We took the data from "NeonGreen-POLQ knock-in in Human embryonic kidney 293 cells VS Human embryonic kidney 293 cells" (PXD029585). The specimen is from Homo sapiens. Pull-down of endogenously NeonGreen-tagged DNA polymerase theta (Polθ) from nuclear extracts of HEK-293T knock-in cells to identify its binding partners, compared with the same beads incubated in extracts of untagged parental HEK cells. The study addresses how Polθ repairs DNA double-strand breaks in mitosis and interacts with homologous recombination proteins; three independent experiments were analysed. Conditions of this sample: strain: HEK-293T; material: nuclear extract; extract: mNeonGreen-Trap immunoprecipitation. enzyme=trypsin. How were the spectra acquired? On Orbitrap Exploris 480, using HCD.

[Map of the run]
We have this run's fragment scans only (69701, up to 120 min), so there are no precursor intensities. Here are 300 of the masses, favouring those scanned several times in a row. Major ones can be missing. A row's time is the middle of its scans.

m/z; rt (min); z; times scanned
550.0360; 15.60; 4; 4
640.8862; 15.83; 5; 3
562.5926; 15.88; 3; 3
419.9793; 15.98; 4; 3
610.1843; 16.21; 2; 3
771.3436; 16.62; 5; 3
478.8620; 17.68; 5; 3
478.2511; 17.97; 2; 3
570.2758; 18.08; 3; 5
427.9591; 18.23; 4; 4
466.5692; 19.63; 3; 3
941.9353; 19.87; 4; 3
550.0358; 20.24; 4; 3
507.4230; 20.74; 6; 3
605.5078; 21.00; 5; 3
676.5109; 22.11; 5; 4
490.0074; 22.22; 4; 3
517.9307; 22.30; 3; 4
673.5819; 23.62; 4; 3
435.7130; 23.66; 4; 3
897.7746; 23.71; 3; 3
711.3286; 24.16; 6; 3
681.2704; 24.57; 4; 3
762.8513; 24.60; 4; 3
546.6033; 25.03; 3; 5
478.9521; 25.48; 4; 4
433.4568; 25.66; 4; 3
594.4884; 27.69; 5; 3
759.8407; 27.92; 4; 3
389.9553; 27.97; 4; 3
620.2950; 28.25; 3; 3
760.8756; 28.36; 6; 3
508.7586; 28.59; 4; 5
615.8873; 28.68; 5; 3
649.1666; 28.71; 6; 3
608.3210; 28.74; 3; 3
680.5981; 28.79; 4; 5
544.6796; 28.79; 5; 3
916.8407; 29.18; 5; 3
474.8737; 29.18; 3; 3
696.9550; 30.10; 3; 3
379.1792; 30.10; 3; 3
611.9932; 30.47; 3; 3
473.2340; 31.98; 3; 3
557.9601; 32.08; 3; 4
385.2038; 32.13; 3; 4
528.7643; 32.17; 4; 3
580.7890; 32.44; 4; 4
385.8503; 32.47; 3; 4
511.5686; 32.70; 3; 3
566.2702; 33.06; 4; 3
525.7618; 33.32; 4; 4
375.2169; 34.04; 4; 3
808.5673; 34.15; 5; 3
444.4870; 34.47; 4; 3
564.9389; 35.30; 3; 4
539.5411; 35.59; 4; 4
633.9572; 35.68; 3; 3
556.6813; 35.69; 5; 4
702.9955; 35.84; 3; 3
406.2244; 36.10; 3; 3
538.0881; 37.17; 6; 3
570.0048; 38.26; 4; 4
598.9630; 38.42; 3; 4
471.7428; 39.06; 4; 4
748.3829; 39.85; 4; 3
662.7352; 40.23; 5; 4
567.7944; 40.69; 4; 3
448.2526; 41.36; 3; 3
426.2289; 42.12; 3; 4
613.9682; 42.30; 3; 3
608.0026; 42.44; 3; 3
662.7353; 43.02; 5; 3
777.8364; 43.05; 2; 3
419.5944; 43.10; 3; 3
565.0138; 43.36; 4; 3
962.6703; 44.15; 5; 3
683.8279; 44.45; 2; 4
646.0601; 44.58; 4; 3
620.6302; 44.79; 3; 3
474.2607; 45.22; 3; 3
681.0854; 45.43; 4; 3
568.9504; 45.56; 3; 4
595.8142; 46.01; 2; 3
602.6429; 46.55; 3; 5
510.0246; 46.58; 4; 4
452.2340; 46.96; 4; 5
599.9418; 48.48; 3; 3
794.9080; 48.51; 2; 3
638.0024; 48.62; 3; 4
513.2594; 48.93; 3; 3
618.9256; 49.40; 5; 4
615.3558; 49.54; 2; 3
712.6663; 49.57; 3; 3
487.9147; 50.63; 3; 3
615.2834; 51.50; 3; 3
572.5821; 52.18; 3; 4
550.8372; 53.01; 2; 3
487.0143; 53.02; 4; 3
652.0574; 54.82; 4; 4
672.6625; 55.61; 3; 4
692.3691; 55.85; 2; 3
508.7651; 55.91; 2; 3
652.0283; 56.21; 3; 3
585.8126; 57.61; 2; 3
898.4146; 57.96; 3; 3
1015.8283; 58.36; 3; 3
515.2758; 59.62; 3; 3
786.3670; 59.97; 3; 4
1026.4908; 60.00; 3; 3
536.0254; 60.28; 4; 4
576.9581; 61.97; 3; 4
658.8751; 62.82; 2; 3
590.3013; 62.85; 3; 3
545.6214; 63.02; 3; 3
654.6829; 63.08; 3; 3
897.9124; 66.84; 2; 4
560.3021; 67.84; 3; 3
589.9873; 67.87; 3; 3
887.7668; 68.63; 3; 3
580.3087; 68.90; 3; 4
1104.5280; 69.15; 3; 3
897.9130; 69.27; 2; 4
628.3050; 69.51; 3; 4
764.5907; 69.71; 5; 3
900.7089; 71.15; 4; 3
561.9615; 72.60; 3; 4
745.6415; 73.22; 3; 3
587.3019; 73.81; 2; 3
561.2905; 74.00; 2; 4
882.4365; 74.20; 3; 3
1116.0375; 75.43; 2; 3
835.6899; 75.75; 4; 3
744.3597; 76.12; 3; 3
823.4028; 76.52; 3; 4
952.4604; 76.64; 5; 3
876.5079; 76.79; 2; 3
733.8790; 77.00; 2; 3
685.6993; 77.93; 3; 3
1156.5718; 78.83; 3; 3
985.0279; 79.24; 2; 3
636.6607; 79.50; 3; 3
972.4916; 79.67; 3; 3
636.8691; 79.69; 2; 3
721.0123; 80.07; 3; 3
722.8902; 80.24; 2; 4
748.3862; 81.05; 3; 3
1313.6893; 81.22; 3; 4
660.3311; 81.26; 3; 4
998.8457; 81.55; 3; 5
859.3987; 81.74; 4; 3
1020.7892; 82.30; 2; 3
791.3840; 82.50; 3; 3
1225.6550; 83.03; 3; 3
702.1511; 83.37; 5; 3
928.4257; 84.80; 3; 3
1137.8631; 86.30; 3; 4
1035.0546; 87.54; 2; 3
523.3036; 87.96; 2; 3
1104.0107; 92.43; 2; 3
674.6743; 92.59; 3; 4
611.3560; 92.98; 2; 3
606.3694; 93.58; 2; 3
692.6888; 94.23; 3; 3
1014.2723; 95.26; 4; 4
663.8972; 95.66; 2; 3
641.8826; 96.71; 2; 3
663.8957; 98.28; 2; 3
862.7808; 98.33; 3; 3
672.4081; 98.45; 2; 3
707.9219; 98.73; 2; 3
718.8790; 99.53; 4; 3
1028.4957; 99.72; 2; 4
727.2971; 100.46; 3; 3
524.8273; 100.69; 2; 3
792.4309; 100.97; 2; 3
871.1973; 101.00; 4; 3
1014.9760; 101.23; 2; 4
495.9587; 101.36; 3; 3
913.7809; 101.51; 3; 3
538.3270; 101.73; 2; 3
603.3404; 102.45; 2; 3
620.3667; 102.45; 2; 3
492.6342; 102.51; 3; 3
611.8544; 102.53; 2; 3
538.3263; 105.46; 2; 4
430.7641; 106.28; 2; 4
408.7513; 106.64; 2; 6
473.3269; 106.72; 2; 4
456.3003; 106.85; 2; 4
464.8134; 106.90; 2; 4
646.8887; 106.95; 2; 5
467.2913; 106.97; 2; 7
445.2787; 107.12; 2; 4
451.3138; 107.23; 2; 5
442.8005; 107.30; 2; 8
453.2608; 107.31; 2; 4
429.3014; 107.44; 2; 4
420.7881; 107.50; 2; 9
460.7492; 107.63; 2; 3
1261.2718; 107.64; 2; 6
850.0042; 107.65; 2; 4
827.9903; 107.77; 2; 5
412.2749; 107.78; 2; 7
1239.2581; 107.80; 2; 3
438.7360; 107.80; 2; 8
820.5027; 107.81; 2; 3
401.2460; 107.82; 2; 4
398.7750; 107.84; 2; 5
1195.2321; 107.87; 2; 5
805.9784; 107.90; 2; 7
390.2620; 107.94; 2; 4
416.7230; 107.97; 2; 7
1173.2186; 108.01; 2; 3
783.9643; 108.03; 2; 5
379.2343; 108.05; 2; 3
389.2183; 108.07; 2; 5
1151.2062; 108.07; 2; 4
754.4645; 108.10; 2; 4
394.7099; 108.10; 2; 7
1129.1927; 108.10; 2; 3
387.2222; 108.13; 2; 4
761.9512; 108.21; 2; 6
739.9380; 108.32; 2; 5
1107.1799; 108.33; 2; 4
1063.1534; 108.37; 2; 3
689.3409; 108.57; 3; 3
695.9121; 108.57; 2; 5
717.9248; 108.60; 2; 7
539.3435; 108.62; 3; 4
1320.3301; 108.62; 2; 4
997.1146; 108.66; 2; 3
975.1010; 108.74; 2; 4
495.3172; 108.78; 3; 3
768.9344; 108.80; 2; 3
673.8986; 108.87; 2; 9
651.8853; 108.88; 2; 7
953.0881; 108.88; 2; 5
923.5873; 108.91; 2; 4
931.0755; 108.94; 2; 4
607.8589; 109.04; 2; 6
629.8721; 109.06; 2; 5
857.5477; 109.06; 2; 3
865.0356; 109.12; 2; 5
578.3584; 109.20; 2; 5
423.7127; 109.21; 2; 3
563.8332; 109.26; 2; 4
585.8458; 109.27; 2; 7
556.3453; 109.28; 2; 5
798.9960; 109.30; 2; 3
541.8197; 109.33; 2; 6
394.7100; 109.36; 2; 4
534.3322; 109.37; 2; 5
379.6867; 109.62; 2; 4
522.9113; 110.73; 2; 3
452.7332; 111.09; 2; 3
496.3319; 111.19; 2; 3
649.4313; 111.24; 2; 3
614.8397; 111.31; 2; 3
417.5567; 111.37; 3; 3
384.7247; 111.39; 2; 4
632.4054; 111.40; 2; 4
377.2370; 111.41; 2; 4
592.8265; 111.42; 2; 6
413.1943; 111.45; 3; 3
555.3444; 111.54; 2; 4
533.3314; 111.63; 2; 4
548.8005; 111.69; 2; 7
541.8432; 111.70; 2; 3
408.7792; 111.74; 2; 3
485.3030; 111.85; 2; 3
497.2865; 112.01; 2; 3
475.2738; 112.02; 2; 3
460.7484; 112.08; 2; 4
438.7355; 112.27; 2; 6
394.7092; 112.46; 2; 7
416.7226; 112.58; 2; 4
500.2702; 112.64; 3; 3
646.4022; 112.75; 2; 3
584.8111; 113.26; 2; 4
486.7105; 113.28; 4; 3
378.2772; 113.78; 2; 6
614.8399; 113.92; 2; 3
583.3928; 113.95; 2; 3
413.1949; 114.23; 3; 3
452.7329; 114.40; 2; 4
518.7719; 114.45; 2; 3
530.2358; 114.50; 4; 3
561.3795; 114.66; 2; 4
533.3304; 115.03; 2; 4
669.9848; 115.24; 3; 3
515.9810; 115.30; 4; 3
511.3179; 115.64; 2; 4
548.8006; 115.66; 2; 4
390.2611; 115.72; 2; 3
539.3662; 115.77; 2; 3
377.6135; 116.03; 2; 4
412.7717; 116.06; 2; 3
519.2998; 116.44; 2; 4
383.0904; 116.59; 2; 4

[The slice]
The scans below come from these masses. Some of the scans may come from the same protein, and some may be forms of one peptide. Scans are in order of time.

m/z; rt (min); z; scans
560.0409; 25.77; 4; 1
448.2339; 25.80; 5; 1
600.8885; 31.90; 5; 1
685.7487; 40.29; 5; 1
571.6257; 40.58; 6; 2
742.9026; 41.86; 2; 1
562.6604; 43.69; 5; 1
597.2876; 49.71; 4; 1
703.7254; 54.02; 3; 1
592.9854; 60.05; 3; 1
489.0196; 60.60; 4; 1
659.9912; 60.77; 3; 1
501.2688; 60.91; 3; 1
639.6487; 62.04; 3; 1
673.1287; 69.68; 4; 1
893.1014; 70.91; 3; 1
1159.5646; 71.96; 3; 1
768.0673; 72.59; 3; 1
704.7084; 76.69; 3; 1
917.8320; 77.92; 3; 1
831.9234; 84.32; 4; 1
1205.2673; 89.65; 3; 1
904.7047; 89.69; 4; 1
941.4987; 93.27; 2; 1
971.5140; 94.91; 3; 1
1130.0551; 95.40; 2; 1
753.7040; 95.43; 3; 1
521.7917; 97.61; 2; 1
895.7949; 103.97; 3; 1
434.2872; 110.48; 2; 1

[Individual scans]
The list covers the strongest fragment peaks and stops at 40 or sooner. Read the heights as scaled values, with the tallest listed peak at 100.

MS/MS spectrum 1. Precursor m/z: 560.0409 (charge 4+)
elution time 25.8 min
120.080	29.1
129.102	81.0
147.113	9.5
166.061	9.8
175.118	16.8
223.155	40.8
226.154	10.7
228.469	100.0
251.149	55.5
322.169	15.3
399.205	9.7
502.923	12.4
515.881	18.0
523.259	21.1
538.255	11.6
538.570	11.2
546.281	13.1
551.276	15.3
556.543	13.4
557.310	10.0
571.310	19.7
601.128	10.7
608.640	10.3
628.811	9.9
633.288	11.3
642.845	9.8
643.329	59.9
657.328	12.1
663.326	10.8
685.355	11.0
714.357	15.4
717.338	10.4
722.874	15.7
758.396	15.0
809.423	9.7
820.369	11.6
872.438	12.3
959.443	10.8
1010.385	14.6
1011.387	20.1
Proposed sequence: HLGGAGQGPRPLHSGTAPFHSR
Match probability: 0.90
From: Alpha-(1,3)-fucosyltransferase 4 (FUT4, P22083)
Fragment assignments:
* 643.329 = y5
* 251.149 = b2
* 223.155 = a2
* 120.080 = immonium F
* 571.310 = b12++
* 175.118 = y1
* 722.874 = y13-H2O++
* 714.357 = y6
* 322.169 = y5++
* 546.281 = y4
* 872.438 = y8
* 399.205 = y3

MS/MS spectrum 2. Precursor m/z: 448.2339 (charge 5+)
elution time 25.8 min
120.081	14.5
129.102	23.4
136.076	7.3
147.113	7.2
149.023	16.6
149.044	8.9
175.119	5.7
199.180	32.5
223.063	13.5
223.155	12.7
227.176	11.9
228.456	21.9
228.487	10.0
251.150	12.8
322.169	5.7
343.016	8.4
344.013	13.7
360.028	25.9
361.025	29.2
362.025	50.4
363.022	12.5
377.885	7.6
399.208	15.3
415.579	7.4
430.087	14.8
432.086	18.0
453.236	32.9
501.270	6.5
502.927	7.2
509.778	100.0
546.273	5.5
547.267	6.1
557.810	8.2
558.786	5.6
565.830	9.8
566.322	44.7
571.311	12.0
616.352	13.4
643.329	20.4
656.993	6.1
The same neutral mass as scan 1, at another charge and at about the same time. The peaks in common include scan 1's b2, b12++, y1, y3, y4, y5 and y5++.
Proposed sequence: HLGGAGQGPRPLHSGTAPFHSR
Match probability: 0.90
From: Alpha-(1,3)-fucosyltransferase 4 (FUT4, P22083)
Fragment assignments:
* 643.329 = y5
* 399.208 = y3
* 120.081 = immonium F
* 251.150 = b2
* 223.155 = a2
* 571.311 = b12++
* 175.119 = y1
* 322.169 = y5++
* 546.273 = y4

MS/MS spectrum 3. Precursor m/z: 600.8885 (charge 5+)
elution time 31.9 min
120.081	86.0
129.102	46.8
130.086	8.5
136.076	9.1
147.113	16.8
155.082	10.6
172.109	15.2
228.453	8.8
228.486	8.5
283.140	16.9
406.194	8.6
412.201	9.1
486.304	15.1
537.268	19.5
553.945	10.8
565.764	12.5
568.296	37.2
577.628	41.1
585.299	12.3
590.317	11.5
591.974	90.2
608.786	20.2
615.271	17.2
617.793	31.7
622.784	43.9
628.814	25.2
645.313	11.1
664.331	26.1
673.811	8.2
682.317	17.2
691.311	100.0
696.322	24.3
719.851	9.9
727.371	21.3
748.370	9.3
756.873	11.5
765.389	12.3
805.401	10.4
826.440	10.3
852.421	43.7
Proposed sequence: VKKEEEEEENFPGQASSQQVHSENIK
Match probability: 0.90
From: Zinc finger protein 35 (ZNF35, P13682)
Fragment assignments:
* 120.081 = immonium F
* 129.102 = y1-H2O
* 622.784 = b10++
* 664.331 = y12++
* 628.814 = y11++
* 696.322 = b11++
* 727.371 = y6
* 537.268 = y15+++
* 283.140 = PGQ internal
* 147.113 = y1
* 565.764 = b9++
* 585.299 = y10++
* 756.873 = y14++
* 590.317 = y5
* 805.401 = y15++
* 826.440 = y7
* 719.851 = y13-NH3++
* 130.086 = y1-NH3

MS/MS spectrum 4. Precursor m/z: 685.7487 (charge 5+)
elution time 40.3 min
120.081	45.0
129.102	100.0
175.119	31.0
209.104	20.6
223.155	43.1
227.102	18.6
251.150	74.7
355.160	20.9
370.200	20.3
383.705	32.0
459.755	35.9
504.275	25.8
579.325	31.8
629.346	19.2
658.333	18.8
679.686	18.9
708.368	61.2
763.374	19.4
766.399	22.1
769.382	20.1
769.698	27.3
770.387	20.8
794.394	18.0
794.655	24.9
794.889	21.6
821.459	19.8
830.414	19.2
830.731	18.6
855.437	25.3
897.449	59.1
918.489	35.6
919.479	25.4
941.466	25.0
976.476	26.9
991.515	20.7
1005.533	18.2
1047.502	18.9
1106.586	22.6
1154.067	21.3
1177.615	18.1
Proposed sequence: HLHAFANSLKPEQASPSAHSHATSPLEEFKR
Match probability: 0.90
From: Sphingomyelin phosphodiesterase 4 (SMPD4, Q9NXE4)
Fragment assignments:
* 251.150 = b2
* 708.368 = y5
* 897.449 = y16++
* 120.081 = immonium F
* 223.155 = a2
* 459.755 = y7++
* 579.325 = y4
* 175.119 = y1
* 976.476 = y18++
* 1106.586 = y9
* 355.160 = PEQ internal
* 991.515 = b9
* 209.104 = HA internal
* 370.200 = b3-H2O
* 769.382 = y21+++
* 821.459 = y6
* 1047.502 = b20-NH3++
* 658.333 = y30^5
* 227.102 = PE internal
* 1005.533 = y8
* 1177.615 = y10

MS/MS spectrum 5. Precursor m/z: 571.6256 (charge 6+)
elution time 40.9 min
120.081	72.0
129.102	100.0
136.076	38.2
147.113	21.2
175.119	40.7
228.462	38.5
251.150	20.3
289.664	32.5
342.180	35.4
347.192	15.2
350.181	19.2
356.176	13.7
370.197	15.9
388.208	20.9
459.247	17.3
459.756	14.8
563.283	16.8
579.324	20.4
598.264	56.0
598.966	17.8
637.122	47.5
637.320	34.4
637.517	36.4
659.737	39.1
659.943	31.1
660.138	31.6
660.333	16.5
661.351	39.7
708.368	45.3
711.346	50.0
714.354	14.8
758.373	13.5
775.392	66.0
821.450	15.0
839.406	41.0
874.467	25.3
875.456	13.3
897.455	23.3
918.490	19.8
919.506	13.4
The same neutral mass as scan 4, at another charge. Recurring here: that scan's b2, y1, y4, y5, y6, y7++ and y16++.
Proposed sequence: HLHAFANSLKPEQASPSAHSHATSPLEEFKR
Match probability: 0.90
From: Sphingomyelin phosphodiesterase 4 (SMPD4, Q9NXE4)
Fragment assignments:
* 120.081 = immonium F
* 708.368 = y5
* 175.119 = y1
* 897.455 = y16++
* 388.208 = b3
* 579.324 = y4
* 251.150 = b2
* 459.247 = b4
* 370.197 = b3-H2O
* 821.450 = y6
* 459.756 = y7++

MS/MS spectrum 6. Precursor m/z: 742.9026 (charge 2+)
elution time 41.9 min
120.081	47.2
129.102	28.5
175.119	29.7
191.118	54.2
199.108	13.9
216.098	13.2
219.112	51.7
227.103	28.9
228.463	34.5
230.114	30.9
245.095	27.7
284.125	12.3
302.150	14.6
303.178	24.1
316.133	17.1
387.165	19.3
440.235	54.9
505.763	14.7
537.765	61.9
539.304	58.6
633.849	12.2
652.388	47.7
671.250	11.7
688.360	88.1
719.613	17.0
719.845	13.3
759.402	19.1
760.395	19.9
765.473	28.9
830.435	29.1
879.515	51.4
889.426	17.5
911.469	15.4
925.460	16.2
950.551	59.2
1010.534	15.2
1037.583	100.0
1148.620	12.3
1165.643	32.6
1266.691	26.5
Proposed sequence: AFTQSANLIVHQR
Match probability: 0.99
From: Zinc finger protein 35 (ZNF35, P13682)
Fragment assignments:
* 1037.583 = y9
* 950.551 = y8
* 539.304 = y4
* 440.235 = y3
* 191.118 = a2
* 219.112 = b2
* 879.515 = y7
* 652.388 = y5
* 120.081 = immonium F
* 1165.643 = y10
* 230.114 = TQ internal
* 175.119 = y1
* 765.473 = y6
* 1266.691 = y11
* 303.178 = y2
* 302.150 = b3-H2O
* 216.098 = QS internal
* 1148.620 = y10-NH3
* 633.849 = y11++
Looks chimeric with: GPEEEEIGSPEPM[Oxidation]AAPASASQK (3+), giving b3 284.125, b6 671.250, y7 688.360, y8 759.402, y9 830.435

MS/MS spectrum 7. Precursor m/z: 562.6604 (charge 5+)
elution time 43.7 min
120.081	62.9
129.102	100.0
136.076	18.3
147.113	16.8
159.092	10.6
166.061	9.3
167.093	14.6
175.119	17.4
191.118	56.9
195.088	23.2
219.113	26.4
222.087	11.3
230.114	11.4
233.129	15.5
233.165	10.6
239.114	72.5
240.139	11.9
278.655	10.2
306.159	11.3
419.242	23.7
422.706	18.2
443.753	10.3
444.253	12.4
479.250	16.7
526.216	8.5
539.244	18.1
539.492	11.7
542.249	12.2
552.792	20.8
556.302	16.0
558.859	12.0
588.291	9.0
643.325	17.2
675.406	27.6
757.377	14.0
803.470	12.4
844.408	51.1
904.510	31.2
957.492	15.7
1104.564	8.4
Proposed sequence: THTGEKPYECEKCGAAFISNSHLMR
Match probability: 0.90
From: Zinc finger protein 35 (ZNF35, P13682)
Fragment assignments:
* 239.114 = b2
* 120.081 = immonium F
* 191.118 = AF-CO internal
* 844.408 = y7
* 219.113 = AF internal
* 419.242 = y3
* 136.076 = immonium Y
* 422.706 = y7++
* 175.119 = y1
* 479.250 = y8++
* 556.302 = y4
* 957.492 = y8
* 757.377 = y6
* 306.159 = y2
* 278.655 = y4++
* 1104.564 = y9

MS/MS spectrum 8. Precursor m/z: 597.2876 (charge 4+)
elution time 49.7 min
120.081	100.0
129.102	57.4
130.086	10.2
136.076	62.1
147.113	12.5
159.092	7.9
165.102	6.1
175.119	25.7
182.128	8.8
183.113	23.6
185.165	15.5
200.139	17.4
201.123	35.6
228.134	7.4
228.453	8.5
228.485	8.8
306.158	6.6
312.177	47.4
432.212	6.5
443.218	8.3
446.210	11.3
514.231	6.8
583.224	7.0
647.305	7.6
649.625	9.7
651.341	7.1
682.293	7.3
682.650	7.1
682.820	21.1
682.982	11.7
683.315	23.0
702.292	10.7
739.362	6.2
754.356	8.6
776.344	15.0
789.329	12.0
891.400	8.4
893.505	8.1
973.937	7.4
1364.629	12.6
Proposed sequence: QVIVNDCHLPESFKEEENQK
Match probability: 0.90
From: Zinc finger protein 35 (ZNF35, P13682)
Fragment assignments:
* 120.081 = immonium F
* 129.102 = y1-H2O
* 683.315 = y17+++ iso2
* 682.820 = y11++
* 200.139 = a2
* 776.344 = y6
* 1364.629 = y11
* 147.113 = y1
* 682.982 = y17+++ iso1
* 446.210 = b8-H2O++
* 130.086 = y1-NH3
* 649.625 = y16+++
* 754.356 = b7-H2O
* 647.305 = y5
* 973.937 = y16++
* 228.134 = b2
* 651.341 = b6-H2O
* 682.650 = y17+++
* 739.362 = y12++

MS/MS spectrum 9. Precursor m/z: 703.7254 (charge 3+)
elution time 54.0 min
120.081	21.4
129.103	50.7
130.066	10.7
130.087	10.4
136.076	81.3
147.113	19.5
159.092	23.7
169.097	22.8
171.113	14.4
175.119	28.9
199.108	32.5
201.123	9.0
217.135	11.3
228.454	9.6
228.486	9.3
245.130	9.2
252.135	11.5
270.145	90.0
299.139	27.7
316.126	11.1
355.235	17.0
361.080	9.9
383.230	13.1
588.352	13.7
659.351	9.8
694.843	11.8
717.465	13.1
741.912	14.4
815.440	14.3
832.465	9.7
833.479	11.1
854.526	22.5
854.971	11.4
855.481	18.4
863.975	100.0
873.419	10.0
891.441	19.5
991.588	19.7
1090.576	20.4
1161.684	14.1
Proposed sequence: TPAIPFASYGLHHTSLLKR
Match probability: 0.99
From: Sphingomyelin phosphodiesterase 4 (SMPD4, Q9NXE4)
Fragment assignments:
* 863.975 = y15++
* 270.145 = b3
* 136.076 = immonium Y
* 199.108 = b2
* 175.119 = y1
* 169.097 = PA internal
* 854.526 = y7
* 120.081 = immonium F
* 991.588 = y8
* 355.235 = a4
* 741.912 = y13++
* 171.113 = a2
* 815.440 = y14++
* 1161.684 = y10
* 717.465 = y6
* 383.230 = b4
* 252.135 = b3-H2O
* 854.971 = y15-H2O++
* 217.135 = PF-CO internal
* 245.130 = PF internal
* 201.123 = SL internal

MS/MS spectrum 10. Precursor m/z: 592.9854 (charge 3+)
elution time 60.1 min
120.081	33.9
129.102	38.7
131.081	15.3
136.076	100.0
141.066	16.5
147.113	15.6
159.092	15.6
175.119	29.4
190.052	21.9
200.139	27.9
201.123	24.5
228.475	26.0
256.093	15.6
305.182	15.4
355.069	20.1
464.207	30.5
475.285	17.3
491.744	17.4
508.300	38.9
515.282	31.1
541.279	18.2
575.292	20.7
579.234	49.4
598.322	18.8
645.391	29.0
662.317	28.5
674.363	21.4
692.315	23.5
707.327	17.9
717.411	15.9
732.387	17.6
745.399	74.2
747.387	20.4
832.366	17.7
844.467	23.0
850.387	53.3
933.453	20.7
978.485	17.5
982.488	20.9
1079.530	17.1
Proposed sequence: FGRVDVAVNCAGIAVASK
Match probability: 0.90
From: 3-hydroxyacyl-CoA dehydrogenase type-2 (HSD17B10, Q99714)
Fragment assignments:
* 745.399 = b7
* 129.102 = y1-H2O
* 120.081 = immonium F
* 645.391 = y7
* 844.467 = b8
* 674.363 = b6
* 575.292 = b5
* 475.285 = y5
* 147.113 = y1
* 305.182 = y3
Looks chimeric with: KGTDIM[Oxidation]YTGTLDCWR (3+), giving y1 175.119, y3 464.207, b5 515.282, y4 579.234, b6 662.317, y5 692.315, y7 850.387

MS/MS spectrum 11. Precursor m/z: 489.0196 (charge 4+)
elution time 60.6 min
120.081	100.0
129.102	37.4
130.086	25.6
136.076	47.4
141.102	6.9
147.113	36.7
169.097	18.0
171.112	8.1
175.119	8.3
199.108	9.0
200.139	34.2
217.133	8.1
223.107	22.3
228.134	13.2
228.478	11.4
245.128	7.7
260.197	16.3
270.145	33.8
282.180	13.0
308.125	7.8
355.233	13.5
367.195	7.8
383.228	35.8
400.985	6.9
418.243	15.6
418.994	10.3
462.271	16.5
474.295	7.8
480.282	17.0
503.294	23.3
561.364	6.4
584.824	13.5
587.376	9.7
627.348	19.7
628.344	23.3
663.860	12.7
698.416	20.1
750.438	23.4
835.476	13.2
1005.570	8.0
Compared with scan 9, the neutral mass is about 156.11 Da lighter. Shared peaks include that scan's b2, b3 and b4. Moved by the same mass, divided by the ion's charge: that scan's y6 to 561.364 (y5 here), y7 to 698.416 (y6 here), y8 to 835.476 (y7 here), y10 to 1005.570 (y9 here), y13++ to 663.860 (y12++ here).
Proposed sequence: TPAIPFASYGLHHTSLLK
Match probability: 0.98
From: Sphingomyelin phosphodiesterase 4 (SMPD4, Q9NXE4)
Fragment assignments:
* 120.081 = immonium F
* 136.076 = immonium Y
* 129.102 = y1-H2O
* 147.113 = y1
* 383.228 = b4
* 270.145 = b3
* 130.086 = y1-NH3
* 503.294 = y9++
* 628.344 = y11++
* 698.416 = y6
* 627.348 = b6
* 169.097 = PA internal
* 480.282 = b5
* 462.271 = b5-H2O
* 260.197 = y2
* 418.243 = y7++
* 355.233 = a4
* 584.824 = y10++
* 835.476 = y7
* 282.180 = PAI internal
* 663.860 = y12++
* 199.108 = b2
* 171.112 = a2
* 217.133 = PF-CO internal
* 1005.570 = y9
* 308.125 = SYG internal
* 245.128 = PF internal
* 141.102 = PA-CO internal
* 561.364 = y5

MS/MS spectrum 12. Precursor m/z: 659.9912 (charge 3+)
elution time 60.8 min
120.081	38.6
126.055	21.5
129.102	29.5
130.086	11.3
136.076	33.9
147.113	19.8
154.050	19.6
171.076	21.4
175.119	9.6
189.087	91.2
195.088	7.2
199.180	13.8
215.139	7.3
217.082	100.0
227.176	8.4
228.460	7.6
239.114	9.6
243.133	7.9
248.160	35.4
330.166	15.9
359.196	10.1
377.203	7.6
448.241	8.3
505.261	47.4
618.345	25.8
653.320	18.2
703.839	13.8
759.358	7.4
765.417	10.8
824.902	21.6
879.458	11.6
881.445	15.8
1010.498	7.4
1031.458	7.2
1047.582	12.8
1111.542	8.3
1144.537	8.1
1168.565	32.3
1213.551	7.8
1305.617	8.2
Proposed sequence: SEILETHGTMNFLGAETK
Match probability: 0.99
From: Zinc finger protein 35 (ZNF35, P13682)
Fragment assignments:
* 217.082 = b2
* 189.087 = a2
* 505.261 = y5
* 120.081 = immonium F
* 248.160 = y2
* 1168.565 = y11
* 129.102 = y1-H2O
* 618.345 = y6
* 824.902 = y15++
* 147.113 = y1
* 653.320 = y12++
* 330.166 = b3
* 881.445 = y16++
* 703.839 = y13++
* 199.180 = IL-CO internal
* 879.458 = y8
* 130.086 = y1-NH3
* 765.417 = y7
* 359.196 = y3-H2O
* 239.114 = TH internal
* 227.176 = IL internal
* 1111.542 = y10
* 448.241 = y4
* 1305.617 = y12
* 243.133 = EI internal
* 1213.551 = b11
* 377.203 = y3
* 1010.498 = y9
* 759.358 = y14-H2O++
* 215.139 = EI-CO internal
* 195.088 = HG internal

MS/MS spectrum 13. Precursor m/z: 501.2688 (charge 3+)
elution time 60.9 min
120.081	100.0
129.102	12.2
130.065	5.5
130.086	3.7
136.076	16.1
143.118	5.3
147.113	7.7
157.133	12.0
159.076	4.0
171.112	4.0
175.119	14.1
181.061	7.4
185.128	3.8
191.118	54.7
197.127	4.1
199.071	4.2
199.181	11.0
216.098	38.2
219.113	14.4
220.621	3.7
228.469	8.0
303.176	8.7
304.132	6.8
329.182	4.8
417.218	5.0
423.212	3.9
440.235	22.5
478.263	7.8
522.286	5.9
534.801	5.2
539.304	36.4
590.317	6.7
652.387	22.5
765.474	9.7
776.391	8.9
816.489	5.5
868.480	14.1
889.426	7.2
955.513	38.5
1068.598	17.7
Proposed sequence: AFSQLSCLIVHQR
Match probability: 0.99
From: Zinc finger protein 35 (ZNF35, P13682)
Fragment assignments:
* 120.081 = immonium F
* 191.118 = a2
* 955.513 = y8
* 216.098 = SQ internal
* 539.304 = y4
* 440.235 = y3
* 652.387 = y5
* 1068.598 = y9
* 219.113 = b2
* 868.480 = y7
* 175.119 = y1
* 765.474 = y6
* 303.176 = y2
* 478.263 = y8++
* 304.132 = LSC internal
* 590.317 = y10-NH3++
* 534.801 = y9++
* 417.218 = LSCL internal
* 329.182 = SQL internal
* 423.212 = y3-NH3
* 220.621 = y3++

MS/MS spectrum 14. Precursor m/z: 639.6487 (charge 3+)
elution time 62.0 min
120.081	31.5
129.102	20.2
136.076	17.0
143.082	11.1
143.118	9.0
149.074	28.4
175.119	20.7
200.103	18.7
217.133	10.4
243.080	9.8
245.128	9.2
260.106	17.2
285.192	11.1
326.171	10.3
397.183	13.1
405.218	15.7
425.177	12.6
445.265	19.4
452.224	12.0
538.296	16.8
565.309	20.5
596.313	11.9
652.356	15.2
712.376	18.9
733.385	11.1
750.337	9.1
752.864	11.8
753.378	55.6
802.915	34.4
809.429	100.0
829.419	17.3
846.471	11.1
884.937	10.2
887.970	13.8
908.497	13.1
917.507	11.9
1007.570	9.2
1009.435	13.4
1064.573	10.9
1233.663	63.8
Proposed sequence: MQTADHPEVVPFLYNR
Match probability: 0.99
From: Death domain-associated protein 6 (DAXX, Q9UER7)
Fragment assignments:
* 809.429 = y6
* 1233.663 = y10
* 120.081 = immonium F
* 175.119 = y1
* 565.309 = y4
* 712.376 = y5
* 829.419 = y14++
* 260.106 = b2
* 136.076 = immonium Y
* 405.218 = y6++
* 1009.435 = b9
* 908.497 = y7
* 425.177 = TADH internal
* 452.224 = y3
* 217.133 = PF-CO internal
* 326.171 = PEV internal
* 884.937 = y15-NH3++
* 243.080 = b2-NH3
* 245.128 = PF internal
* 1007.570 = y8

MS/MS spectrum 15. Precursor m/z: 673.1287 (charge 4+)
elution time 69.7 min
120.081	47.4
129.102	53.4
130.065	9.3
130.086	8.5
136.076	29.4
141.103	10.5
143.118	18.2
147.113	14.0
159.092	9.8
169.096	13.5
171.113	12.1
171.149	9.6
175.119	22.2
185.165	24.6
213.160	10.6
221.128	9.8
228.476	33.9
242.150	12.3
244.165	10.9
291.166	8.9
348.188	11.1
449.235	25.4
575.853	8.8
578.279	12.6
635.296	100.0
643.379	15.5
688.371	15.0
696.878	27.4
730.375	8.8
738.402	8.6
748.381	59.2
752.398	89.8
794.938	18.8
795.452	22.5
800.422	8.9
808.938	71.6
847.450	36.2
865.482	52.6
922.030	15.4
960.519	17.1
Proposed sequence: LKEQLVQAVHDNQILIVIGETGSGK
Match probability: 0.99
From: ATP-dependent RNA helicase DHX8 (DHX8, Q14562)
Fragment assignments:
* 635.296 = y7
* 752.398 = b13++
* 808.938 = b14++
* 748.381 = y8
* 129.102 = y1-H2O
* 865.482 = b15++
* 847.450 = y9
* 449.235 = y5
* 185.165 = LV-CO internal
* 143.118 = AV-CO internal
* 922.030 = b16++
* 688.371 = b12++
* 147.113 = y1
* 578.279 = y6
* 242.150 = QL internal
* 171.113 = AV internal
* 348.188 = y4
* 213.160 = LV internal
* 291.166 = y3
* 800.422 = b14-NH3++
* 730.375 = y8-H2O
* 130.086 = y1-NH3

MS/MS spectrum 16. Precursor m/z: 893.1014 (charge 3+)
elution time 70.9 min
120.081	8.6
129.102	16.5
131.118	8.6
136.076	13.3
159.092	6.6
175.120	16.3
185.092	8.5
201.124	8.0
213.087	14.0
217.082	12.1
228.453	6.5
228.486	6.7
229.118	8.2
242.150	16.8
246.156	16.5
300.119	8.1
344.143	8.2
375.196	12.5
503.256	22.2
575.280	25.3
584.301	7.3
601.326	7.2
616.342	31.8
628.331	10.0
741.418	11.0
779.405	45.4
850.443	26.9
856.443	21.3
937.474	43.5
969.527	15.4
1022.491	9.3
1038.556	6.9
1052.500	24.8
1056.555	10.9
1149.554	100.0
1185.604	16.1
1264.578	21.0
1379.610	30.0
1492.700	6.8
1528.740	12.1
Proposed sequence: LQEKELDLSELDDPDSAYLQEAR
Match probability: 0.99
From: Death domain-associated protein 6 (DAXX, Q9UER7)
Fragment assignments:
* 1149.554 = y10
* 779.405 = y6
* 937.474 = y8
* 616.342 = y5
* 1379.610 = y12
* 850.443 = y7
* 575.280 = y10++
* 1052.500 = y9
* 503.256 = y4
* 856.443 = b7
* 1264.578 = y11
* 242.150 = b2
* 246.156 = y2
* 175.120 = y1
* 1185.604 = b10
* 969.527 = b8
* 213.087 = DP internal
* 136.076 = immonium Y
* 375.196 = y3
* 217.082 = SE internal
* 1528.740 = b13
* 741.418 = b6
* 1056.555 = b9
* 628.331 = b5
* 185.092 = DP-CO internal
* 229.118 = LD internal
* 344.143 = LDD internal
* 300.119 = PDS internal
* 201.124 = LS internal
* 584.301 = b10-H2O++
* 1038.556 = b9-H2O
* 1492.700 = y13

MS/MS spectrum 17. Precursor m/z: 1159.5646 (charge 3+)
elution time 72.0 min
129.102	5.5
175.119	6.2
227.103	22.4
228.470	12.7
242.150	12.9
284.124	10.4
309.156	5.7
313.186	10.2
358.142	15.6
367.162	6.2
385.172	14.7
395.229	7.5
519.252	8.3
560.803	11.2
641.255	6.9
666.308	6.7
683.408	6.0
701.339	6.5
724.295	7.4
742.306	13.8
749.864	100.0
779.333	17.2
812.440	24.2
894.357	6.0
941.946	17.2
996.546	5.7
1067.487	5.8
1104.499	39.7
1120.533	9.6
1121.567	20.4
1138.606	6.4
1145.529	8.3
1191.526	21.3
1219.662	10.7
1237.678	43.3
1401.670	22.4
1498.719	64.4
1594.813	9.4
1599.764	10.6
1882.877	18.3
Proposed sequence: LQALKEEPQTVPEMPGETPPLSPIDMESQER
Match probability: 0.99
From: Transcription factor Jun (JUN, P05412)
Fragment assignments:
* 749.864 = y13++
* 1498.719 = y13
* 1237.678 = b11
* 1104.499 = y9
* 1401.670 = y12
* 227.103 = EP internal
* 1191.526 = y10
* 1882.877 = y17
* 941.946 = y17++
* 779.333 = y6
* 358.142 = PEM internal
* 385.172 = PGET internal
* 242.150 = b2
* 560.803 = b10-H2O++
* 1219.662 = b11-H2O
* 1599.764 = y14
* 284.124 = PGE internal
* 313.186 = b3
* 1594.813 = b14
* 519.252 = y4
* 395.229 = PPLS internal
* 641.255 = PEMPGE internal
* 701.339 = y12++
* 1138.606 = b10
* 175.119 = y1
* 683.408 = b6
* 894.357 = y7

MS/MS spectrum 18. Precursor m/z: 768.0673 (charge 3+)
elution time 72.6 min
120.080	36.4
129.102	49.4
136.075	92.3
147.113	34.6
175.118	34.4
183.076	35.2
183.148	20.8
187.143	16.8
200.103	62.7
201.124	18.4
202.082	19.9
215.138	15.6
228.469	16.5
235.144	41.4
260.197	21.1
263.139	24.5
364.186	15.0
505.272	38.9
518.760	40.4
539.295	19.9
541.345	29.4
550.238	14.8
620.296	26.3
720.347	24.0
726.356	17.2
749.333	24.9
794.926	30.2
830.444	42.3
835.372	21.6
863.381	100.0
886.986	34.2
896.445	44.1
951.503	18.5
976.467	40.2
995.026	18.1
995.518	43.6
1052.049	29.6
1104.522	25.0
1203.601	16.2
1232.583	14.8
Proposed sequence: AQNSELASTANMLREQVAQLK
Match probability: 0.90
From: Transcription factor Jun (JUN, P05412)
Fragment assignments:
* 200.103 = b2
* 129.102 = y1-H2O
* 830.444 = y15++
* 183.076 = b2-NH3
* 147.113 = y1
* 886.986 = y16++
* 794.926 = y14++
* 1052.049 = y19++
* 260.197 = y2
* 951.503 = y17++
* 995.026 = y18++

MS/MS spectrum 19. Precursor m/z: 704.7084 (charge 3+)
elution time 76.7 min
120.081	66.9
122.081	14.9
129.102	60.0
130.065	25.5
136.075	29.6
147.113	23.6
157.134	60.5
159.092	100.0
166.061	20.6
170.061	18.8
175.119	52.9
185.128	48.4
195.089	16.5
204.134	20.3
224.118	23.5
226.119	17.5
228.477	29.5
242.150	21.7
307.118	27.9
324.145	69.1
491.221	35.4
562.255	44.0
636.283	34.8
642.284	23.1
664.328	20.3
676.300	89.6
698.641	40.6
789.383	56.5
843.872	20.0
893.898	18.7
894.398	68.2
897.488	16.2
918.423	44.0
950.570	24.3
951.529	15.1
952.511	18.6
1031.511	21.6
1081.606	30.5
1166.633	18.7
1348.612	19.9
Proposed sequence: ALLGPALKDAMLELNASNDR
Match probability: 0.99
From: Replication factor C subunit 2 (RFC2, P35250)
Fragment assignments:
* 676.300 = y6
* 157.134 = a2
* 789.383 = y7
* 175.119 = y1
* 185.128 = b2
* 918.423 = y8
* 562.255 = y5
* 491.221 = y4
* 1081.606 = b11
* 950.570 = b10
* 1031.511 = y9
* 1348.612 = y12
* 226.119 = GPA internal

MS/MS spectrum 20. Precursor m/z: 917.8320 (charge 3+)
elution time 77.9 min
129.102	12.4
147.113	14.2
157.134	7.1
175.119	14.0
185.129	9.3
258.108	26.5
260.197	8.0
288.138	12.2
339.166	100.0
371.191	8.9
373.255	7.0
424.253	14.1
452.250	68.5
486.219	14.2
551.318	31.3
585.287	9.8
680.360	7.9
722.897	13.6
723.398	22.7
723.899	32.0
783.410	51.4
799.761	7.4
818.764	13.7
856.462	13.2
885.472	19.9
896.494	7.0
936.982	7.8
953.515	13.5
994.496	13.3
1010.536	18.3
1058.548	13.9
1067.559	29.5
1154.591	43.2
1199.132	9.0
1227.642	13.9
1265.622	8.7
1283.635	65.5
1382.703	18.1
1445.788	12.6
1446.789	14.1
Proposed sequence: ALLGPALKDAMLELNASNDRGIDVVR
Match probability: 0.90
From: Replication factor C subunit 2 (RFC2, P35250)
Fragment assignments:
* 1067.559 = b21-NH3++
* 175.119 = y1
* 1227.642 = y23++
* 1058.548 = y19++
* 818.764 = y23+++
* 994.496 = y18++
* 856.462 = y24+++
* 185.129 = b2
* 1199.132 = y22++
* 936.982 = y17++
* 157.134 = a2
* 373.255 = y3

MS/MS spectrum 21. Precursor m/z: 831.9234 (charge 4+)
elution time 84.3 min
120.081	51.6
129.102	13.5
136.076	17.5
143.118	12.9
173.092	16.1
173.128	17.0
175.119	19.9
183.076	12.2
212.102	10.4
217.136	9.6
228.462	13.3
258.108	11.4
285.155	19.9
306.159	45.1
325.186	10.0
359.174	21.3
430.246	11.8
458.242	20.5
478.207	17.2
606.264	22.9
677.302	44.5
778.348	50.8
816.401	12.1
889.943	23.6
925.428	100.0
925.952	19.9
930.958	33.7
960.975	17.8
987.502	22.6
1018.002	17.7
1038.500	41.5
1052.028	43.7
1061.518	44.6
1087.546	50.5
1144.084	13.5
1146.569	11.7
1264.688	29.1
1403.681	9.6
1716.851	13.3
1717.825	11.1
Proposed sequence: LMNVIEKERVPYTDDGLEAIIFTAQGDMR
Match probability: 0.99
From: Replication factor C subunit 2 (RFC2, P35250)
Fragment assignments:
* 120.081 = immonium F
* 778.348 = y7
* 1087.546 = b19++
* 306.159 = y2
* 677.302 = y6
* 1052.028 = b18++
* 1038.500 = y9
* 930.958 = b16++
* 606.264 = y5
* 987.502 = b17++
* 359.174 = b3
* 458.242 = b4
* 175.119 = y1
* 136.076 = immonium Y
* 478.207 = y4
* 173.092 = TA internal
* 1144.084 = b20++
* 430.246 = a4
* 217.136 = a2

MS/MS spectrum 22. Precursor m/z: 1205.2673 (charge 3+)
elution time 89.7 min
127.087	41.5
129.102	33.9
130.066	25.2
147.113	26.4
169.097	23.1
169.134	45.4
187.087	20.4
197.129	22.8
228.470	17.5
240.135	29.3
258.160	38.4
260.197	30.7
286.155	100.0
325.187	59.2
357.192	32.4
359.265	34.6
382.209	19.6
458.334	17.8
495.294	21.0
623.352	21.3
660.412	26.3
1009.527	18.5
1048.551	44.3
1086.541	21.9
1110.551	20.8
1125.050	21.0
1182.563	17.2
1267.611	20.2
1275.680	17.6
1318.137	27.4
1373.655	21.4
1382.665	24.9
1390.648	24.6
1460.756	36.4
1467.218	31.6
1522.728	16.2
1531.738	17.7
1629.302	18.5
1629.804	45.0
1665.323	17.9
Proposed sequence: VWAPVQGLQTGLDGSEEEEKGQNISWDMAVVLK
Match probability: 0.90
From: Zinc finger protein 35 (ZNF35, P13682)
Fragment assignments:
* 286.155 = b2
* 325.187 = PVQ internal
* 169.134 = PV-CO internal
* 1629.804 = y30++ iso1
* 1048.551 = y9
* 258.160 = a2
* 1460.756 = y13
* 359.265 = y3
* 129.102 = y1-H2O
* 357.192 = b3
* 1467.218 = y27++
* 260.197 = y2
* 1318.137 = y24++
* 147.113 = y1
* 660.412 = y6
* 169.097 = AP internal
* 197.129 = PV internal
* 1086.541 = y30+++
* 1373.655 = y25-NH3++
* 623.352 = PVQGLQ internal
* 495.294 = PVQGL internal
* 1125.050 = y20++
* 1267.611 = y23++
* 382.209 = PVQG internal
* 1629.302 = y30++
* 458.334 = y4
* 1275.680 = y11
* 1182.563 = y21++
* 1522.728 = y28-NH3++

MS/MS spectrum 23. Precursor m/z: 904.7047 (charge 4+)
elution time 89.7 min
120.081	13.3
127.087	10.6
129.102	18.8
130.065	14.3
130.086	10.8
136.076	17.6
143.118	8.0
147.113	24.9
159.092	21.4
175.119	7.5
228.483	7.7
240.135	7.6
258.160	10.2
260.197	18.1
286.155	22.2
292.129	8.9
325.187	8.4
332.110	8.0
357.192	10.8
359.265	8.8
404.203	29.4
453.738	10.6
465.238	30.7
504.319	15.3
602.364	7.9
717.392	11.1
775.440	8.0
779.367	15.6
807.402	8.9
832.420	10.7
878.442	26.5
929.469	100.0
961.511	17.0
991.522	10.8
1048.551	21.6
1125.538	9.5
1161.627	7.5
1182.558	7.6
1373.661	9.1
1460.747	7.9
Proposed sequence: VWAPVQGLQTGLDGSEEEEKGQNISWDMAVVLK via the M+2 peak
Match probability: 0.90
From: Zinc finger protein 35 (ZNF35, P13682)
Fragment assignments:
* 147.113 = y1
* 286.155 = b2
* 1048.551 = y9
* 159.092 = immonium W
* 129.102 = y1-H2O
* 260.197 = y2
* 961.511 = y8
* 130.086 = y1-NH3
* 357.192 = b3
* 258.160 = a2
* 359.265 = y3
* 325.187 = PVQ internal
* 775.440 = y7
* 1460.747 = y13
* 1182.558 = y21++
* 1161.627 = y10

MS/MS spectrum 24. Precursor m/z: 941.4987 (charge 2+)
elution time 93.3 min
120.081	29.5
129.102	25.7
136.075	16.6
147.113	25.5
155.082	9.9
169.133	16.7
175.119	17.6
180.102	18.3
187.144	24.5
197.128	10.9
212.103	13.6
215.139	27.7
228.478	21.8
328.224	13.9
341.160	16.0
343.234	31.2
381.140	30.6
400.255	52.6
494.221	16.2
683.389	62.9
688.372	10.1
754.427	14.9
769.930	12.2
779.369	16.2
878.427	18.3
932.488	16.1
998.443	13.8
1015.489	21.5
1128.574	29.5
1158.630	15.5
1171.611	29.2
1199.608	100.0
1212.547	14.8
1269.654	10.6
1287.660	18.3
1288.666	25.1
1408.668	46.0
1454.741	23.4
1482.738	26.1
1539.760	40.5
Proposed sequence: [Acetyl]-TAELREAMALAPWGPVK
Match probability: 0.99
From: Zinc finger protein 35 (ZNF35, P13682)
Fragment assignments:
* 1199.608 = b11
* 683.389 = y6
* 400.255 = y4
* 1539.760 = b14
* 343.234 = y3
* 1128.574 = b10
* 1171.611 = a11
* 1482.738 = b13
* 129.102 = y1-H2O
* 147.113 = y1
* 1454.741 = a13
* 1015.489 = b9
* 169.133 = PV-CO internal
* 932.488 = parent-H2O++
* 341.160 = PWG internal
* 754.427 = y7
* 769.930 = y14++
* 197.128 = PV internal
* 155.082 = GP internal

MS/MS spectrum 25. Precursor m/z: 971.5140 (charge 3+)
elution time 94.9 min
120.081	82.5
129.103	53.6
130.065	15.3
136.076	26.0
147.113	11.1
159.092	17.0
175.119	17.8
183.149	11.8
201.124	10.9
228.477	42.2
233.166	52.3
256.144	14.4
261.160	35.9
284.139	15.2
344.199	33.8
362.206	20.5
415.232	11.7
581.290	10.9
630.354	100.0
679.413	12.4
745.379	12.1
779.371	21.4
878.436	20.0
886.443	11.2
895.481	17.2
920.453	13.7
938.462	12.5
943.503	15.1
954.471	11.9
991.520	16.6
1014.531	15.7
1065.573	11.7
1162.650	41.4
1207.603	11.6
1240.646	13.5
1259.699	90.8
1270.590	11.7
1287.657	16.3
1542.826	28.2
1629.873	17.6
Proposed sequence: LFTAPTFTGSFLSPWPPAVTDASFKVK
Match probability: 0.90
From: Sphingomyelin phosphodiesterase 4 (SMPD4, Q9NXE4)
Fragment assignments:
* 630.354 = y12++
* 1259.699 = y12
* 120.081 = immonium F
* 129.103 = y1-H2O
* 233.166 = a2
* 1162.650 = y11
* 261.160 = b2
* 344.199 = b3-H2O
* 1542.826 = y14
* 362.206 = b3
* 1629.873 = y15
* 895.481 = y8
* 159.092 = immonium W
* 284.139 = PW internal
* 256.144 = PW-CO internal
* 1240.646 = y23++
* 679.413 = y6
* 415.232 = b4-H2O
* 147.113 = y1
* 201.124 = LS internal
* 581.290 = PPAVTD internal

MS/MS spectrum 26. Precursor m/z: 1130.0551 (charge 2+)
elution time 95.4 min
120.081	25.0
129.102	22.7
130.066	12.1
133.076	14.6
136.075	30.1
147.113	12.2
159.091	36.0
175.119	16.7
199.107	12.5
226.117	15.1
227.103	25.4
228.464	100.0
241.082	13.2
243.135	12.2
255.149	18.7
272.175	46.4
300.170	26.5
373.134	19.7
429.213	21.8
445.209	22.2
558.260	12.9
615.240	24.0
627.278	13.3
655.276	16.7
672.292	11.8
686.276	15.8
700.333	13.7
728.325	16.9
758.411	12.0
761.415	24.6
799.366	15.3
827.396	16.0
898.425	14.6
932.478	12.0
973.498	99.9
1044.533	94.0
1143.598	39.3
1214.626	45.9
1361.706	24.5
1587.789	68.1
Proposed sequence: WLEENPEFAVAPDWTDIVK
Match probability: 0.99
From: Chromodomain-helicase-DNA-binding protein 7 (CHD7, Q9P2D1)
Fragment assignments:
* 973.498 = y8
* 1044.533 = y9
* 1587.789 = y14
* 272.175 = a2
* 1214.626 = y11
* 1143.598 = y10
* 159.091 = immonium W
* 300.170 = b2
* 227.103 = PE internal
* 120.081 = immonium F
* 761.415 = y6
* 1361.706 = y12
* 615.240 = PDWTD internal
* 129.102 = y1-H2O
* 445.209 = PEFA internal
* 429.213 = b3
* 373.134 = EEN internal
* 728.325 = PDWTDI internal
* 655.276 = b5-NH3
* 558.260 = b4
* 199.107 = PE-CO internal
* 147.113 = y1
* 243.135 = LE internal
* 672.292 = b5

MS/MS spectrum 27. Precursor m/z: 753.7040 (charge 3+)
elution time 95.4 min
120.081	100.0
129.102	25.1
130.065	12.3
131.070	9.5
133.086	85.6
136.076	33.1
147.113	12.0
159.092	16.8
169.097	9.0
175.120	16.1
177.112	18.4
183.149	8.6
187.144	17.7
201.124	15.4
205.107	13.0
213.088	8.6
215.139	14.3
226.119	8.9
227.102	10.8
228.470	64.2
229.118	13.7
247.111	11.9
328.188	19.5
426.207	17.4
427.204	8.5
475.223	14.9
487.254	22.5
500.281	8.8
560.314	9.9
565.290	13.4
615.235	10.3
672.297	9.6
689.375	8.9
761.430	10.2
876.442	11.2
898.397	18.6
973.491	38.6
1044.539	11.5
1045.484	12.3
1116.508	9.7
Same neutral mass as scan 26, in a different charge state and at about the same time. Recurring here: that scan's b5, y1, y6, y8 and y9.
Proposed sequence: WLEENPEFAVAPDWTDIVK
Match probability: 0.90
From: Chromodomain-helicase-DNA-binding protein 7 (CHD7, Q9P2D1)
Fragment assignments:
* 120.081 = immonium F
* 973.491 = y8
* 129.102 = y1-H2O
* 487.254 = y8++
* 328.188 = DIV internal
* 898.397 = b7
* 159.092 = immonium W
* 147.113 = y1
* 1044.539 = y9
* 876.442 = y7
* 761.430 = y6
* 1116.508 = b9
* 672.297 = b5

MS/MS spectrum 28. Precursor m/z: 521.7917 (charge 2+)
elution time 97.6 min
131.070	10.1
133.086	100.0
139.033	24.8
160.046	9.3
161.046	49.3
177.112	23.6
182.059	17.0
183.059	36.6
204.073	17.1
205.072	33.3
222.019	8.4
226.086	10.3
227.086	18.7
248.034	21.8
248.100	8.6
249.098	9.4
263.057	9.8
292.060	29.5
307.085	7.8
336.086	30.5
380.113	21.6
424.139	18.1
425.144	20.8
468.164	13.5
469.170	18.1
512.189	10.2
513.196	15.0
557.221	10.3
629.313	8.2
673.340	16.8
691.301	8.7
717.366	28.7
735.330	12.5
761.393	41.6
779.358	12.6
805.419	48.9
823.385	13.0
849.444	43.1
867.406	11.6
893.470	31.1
Proposed sequence: not identified

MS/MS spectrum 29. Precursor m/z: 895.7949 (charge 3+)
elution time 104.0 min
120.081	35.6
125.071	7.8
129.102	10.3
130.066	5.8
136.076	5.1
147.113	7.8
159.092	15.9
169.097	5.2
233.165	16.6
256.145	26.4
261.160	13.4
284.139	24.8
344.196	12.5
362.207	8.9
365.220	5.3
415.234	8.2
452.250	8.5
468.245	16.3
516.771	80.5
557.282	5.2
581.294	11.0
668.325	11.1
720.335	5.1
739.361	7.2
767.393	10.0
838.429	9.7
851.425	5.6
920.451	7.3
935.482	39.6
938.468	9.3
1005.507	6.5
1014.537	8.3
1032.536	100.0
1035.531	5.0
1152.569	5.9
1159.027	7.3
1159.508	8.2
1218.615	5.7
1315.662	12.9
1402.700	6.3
Compared with scan 25, this peptide measures about 227.16 Da lighter. Recurring here: scan 25's b2, b3 and y1. Moved by the same mass, divided by the ion's charge: scan 25's y6 to 452.250 (y4 here), y8 to 668.325 (y6 here), y11 to 935.482 (y9 here), y12 to 1032.536 (y10 here), y12++ to 516.771 (y10++ here).
Proposed sequence: LFTAPTFTGSFLSPWPPAVTDASFK
Match probability: 0.99
From: Sphingomyelin phosphodiesterase 4 (SMPD4, Q9NXE4)
Fragment assignments:
* 1032.536 = y10
* 516.771 = y10++
* 935.482 = y9
* 120.081 = immonium F
* 284.139 = y5++
* 233.165 = a2
* 468.245 = y9++
* 159.092 = immonium W
* 261.160 = b2
* 1315.662 = y12
* 344.196 = b3-H2O
* 668.325 = y6
* 581.294 = PPAVTD internal
* 129.102 = y1-H2O
* 767.393 = y7
* 838.429 = y8
* 362.207 = b3
* 452.250 = y4
* 415.234 = b4-H2O
* 147.113 = y1
* 1005.507 = b10-H2O
* 1402.700 = y13
* 1152.569 = b11-H2O
* 1218.615 = y11
* 365.220 = PPAV internal
* 169.097 = AP internal

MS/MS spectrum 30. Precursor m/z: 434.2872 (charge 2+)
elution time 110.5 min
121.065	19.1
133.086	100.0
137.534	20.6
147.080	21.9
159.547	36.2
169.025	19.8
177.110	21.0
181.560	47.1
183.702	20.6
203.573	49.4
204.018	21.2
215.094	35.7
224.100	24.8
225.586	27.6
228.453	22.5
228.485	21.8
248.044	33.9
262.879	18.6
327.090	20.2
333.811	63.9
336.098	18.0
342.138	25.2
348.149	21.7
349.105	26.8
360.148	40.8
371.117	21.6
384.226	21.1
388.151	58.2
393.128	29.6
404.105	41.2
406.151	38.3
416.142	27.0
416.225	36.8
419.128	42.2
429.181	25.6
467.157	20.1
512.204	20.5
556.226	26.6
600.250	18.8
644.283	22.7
Proposed sequence: unidentified

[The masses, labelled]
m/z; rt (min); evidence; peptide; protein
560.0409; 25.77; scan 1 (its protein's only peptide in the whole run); HLGGAGQGPRPLHSGTAPFHSR; FUT4 (rests on one peptide)
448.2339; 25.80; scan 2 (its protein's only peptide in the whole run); HLGGAGQGPRPLHSGTAPFHSR; FUT4 (rests on one peptide)
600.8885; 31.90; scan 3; VKKEEEEEENFPGQASSQQVHSENIK; ZNF35
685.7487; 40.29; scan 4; HLHAFANSLKPEQASPSAHSHATSPLEEFKR; SMPD4
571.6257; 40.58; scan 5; HLHAFANSLKPEQASPSAHSHATSPLEEFKR; SMPD4
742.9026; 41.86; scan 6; AFTQSANLIVHQR; ZNF35
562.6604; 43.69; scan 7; THTGEKPYECEKCGAAFISNSHLMR; ZNF35
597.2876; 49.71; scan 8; QVIVNDCHLPESFKEEENQK; ZNF35
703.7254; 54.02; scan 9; TPAIPFASYGLHHTSLLKR; SMPD4
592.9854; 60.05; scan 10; FGRVDVAVNCAGIAVASK; HSD17B10
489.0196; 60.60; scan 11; TPAIPFASYGLHHTSLLK; SMPD4
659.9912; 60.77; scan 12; SEILETHGTMNFLGAETK; ZNF35
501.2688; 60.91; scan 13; AFSQLSCLIVHQR; ZNF35
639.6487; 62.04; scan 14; MQTADHPEVVPFLYNR; DAXX
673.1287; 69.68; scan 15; LKEQLVQAVHDNQILIVIGETGSGK; DHX8
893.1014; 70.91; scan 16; LQEKELDLSELDDPDSAYLQEAR; DAXX
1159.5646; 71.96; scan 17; LQALKEEPQTVPEMPGETPPLSPIDMESQER; JUN
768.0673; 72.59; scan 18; AQNSELASTANMLREQVAQLK; JUN
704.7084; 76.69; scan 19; ALLGPALKDAMLELNASNDR; RFC2
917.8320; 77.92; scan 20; ALLGPALKDAMLELNASNDRGIDVVR; RFC2
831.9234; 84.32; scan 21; LMNVIEKERVPYTDDGLEAIIFTAQGDMR; RFC2
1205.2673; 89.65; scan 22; VWAPVQGLQTGLDGSEEEEKGQNISWDMAVVLK; ZNF35
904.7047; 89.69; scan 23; VWAPVQGLQTGLDGSEEEEKGQNISWDMAVVLK via the M+2 peak; ZNF35
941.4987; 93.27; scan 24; [Acetyl]-TAELREAMALAPWGPVK; ZNF35
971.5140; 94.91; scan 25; LFTAPTFTGSFLSPWPPAVTDASFKVK; SMPD4
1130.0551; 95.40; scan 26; WLEENPEFAVAPDWTDIVK; CHD7
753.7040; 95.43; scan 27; WLEENPEFAVAPDWTDIVK; CHD7
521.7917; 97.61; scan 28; unlabelled; -
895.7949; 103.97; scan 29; LFTAPTFTGSFLSPWPPAVTDASFK; SMPD4
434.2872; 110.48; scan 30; unlabelled; -

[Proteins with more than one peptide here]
- Scans 3, 6, 7, 8, 12, 13, 22, 23 and 24: 8 peptides of Zinc finger protein 35 (ZNF35, P13682). These scans cover residues 2-77, 100-117, 176-195, 370-382, 426-438 and 495-519 of its 527 residues.
- Scans 4, 5, 9, 11, 25 and 29: 5 peptides of Sphingomyelin phosphodiesterase 4 (SMPD4, Q9NXE4). These scans cover residues 260-278, 375-405 and 542-568 of its 866 residues.
- Scans 14 and 16: 2 peptides of Death domain-associated protein 6 (DAXX, Q9UER7). These scans cover residues 76-91 and 205-227 of its 740 residues.
- Scans 17 and 18: 2 peptides of Transcription factor Jun (JUN, P05412). These scans cover residues 222-252 and 289-309 of its 331 residues.
- Scans 19, 20 and 21: 3 peptides of Replication factor C subunit 2 (RFC2, P35250). These scans cover residues 92-117 and 202-230 of its 354 residues.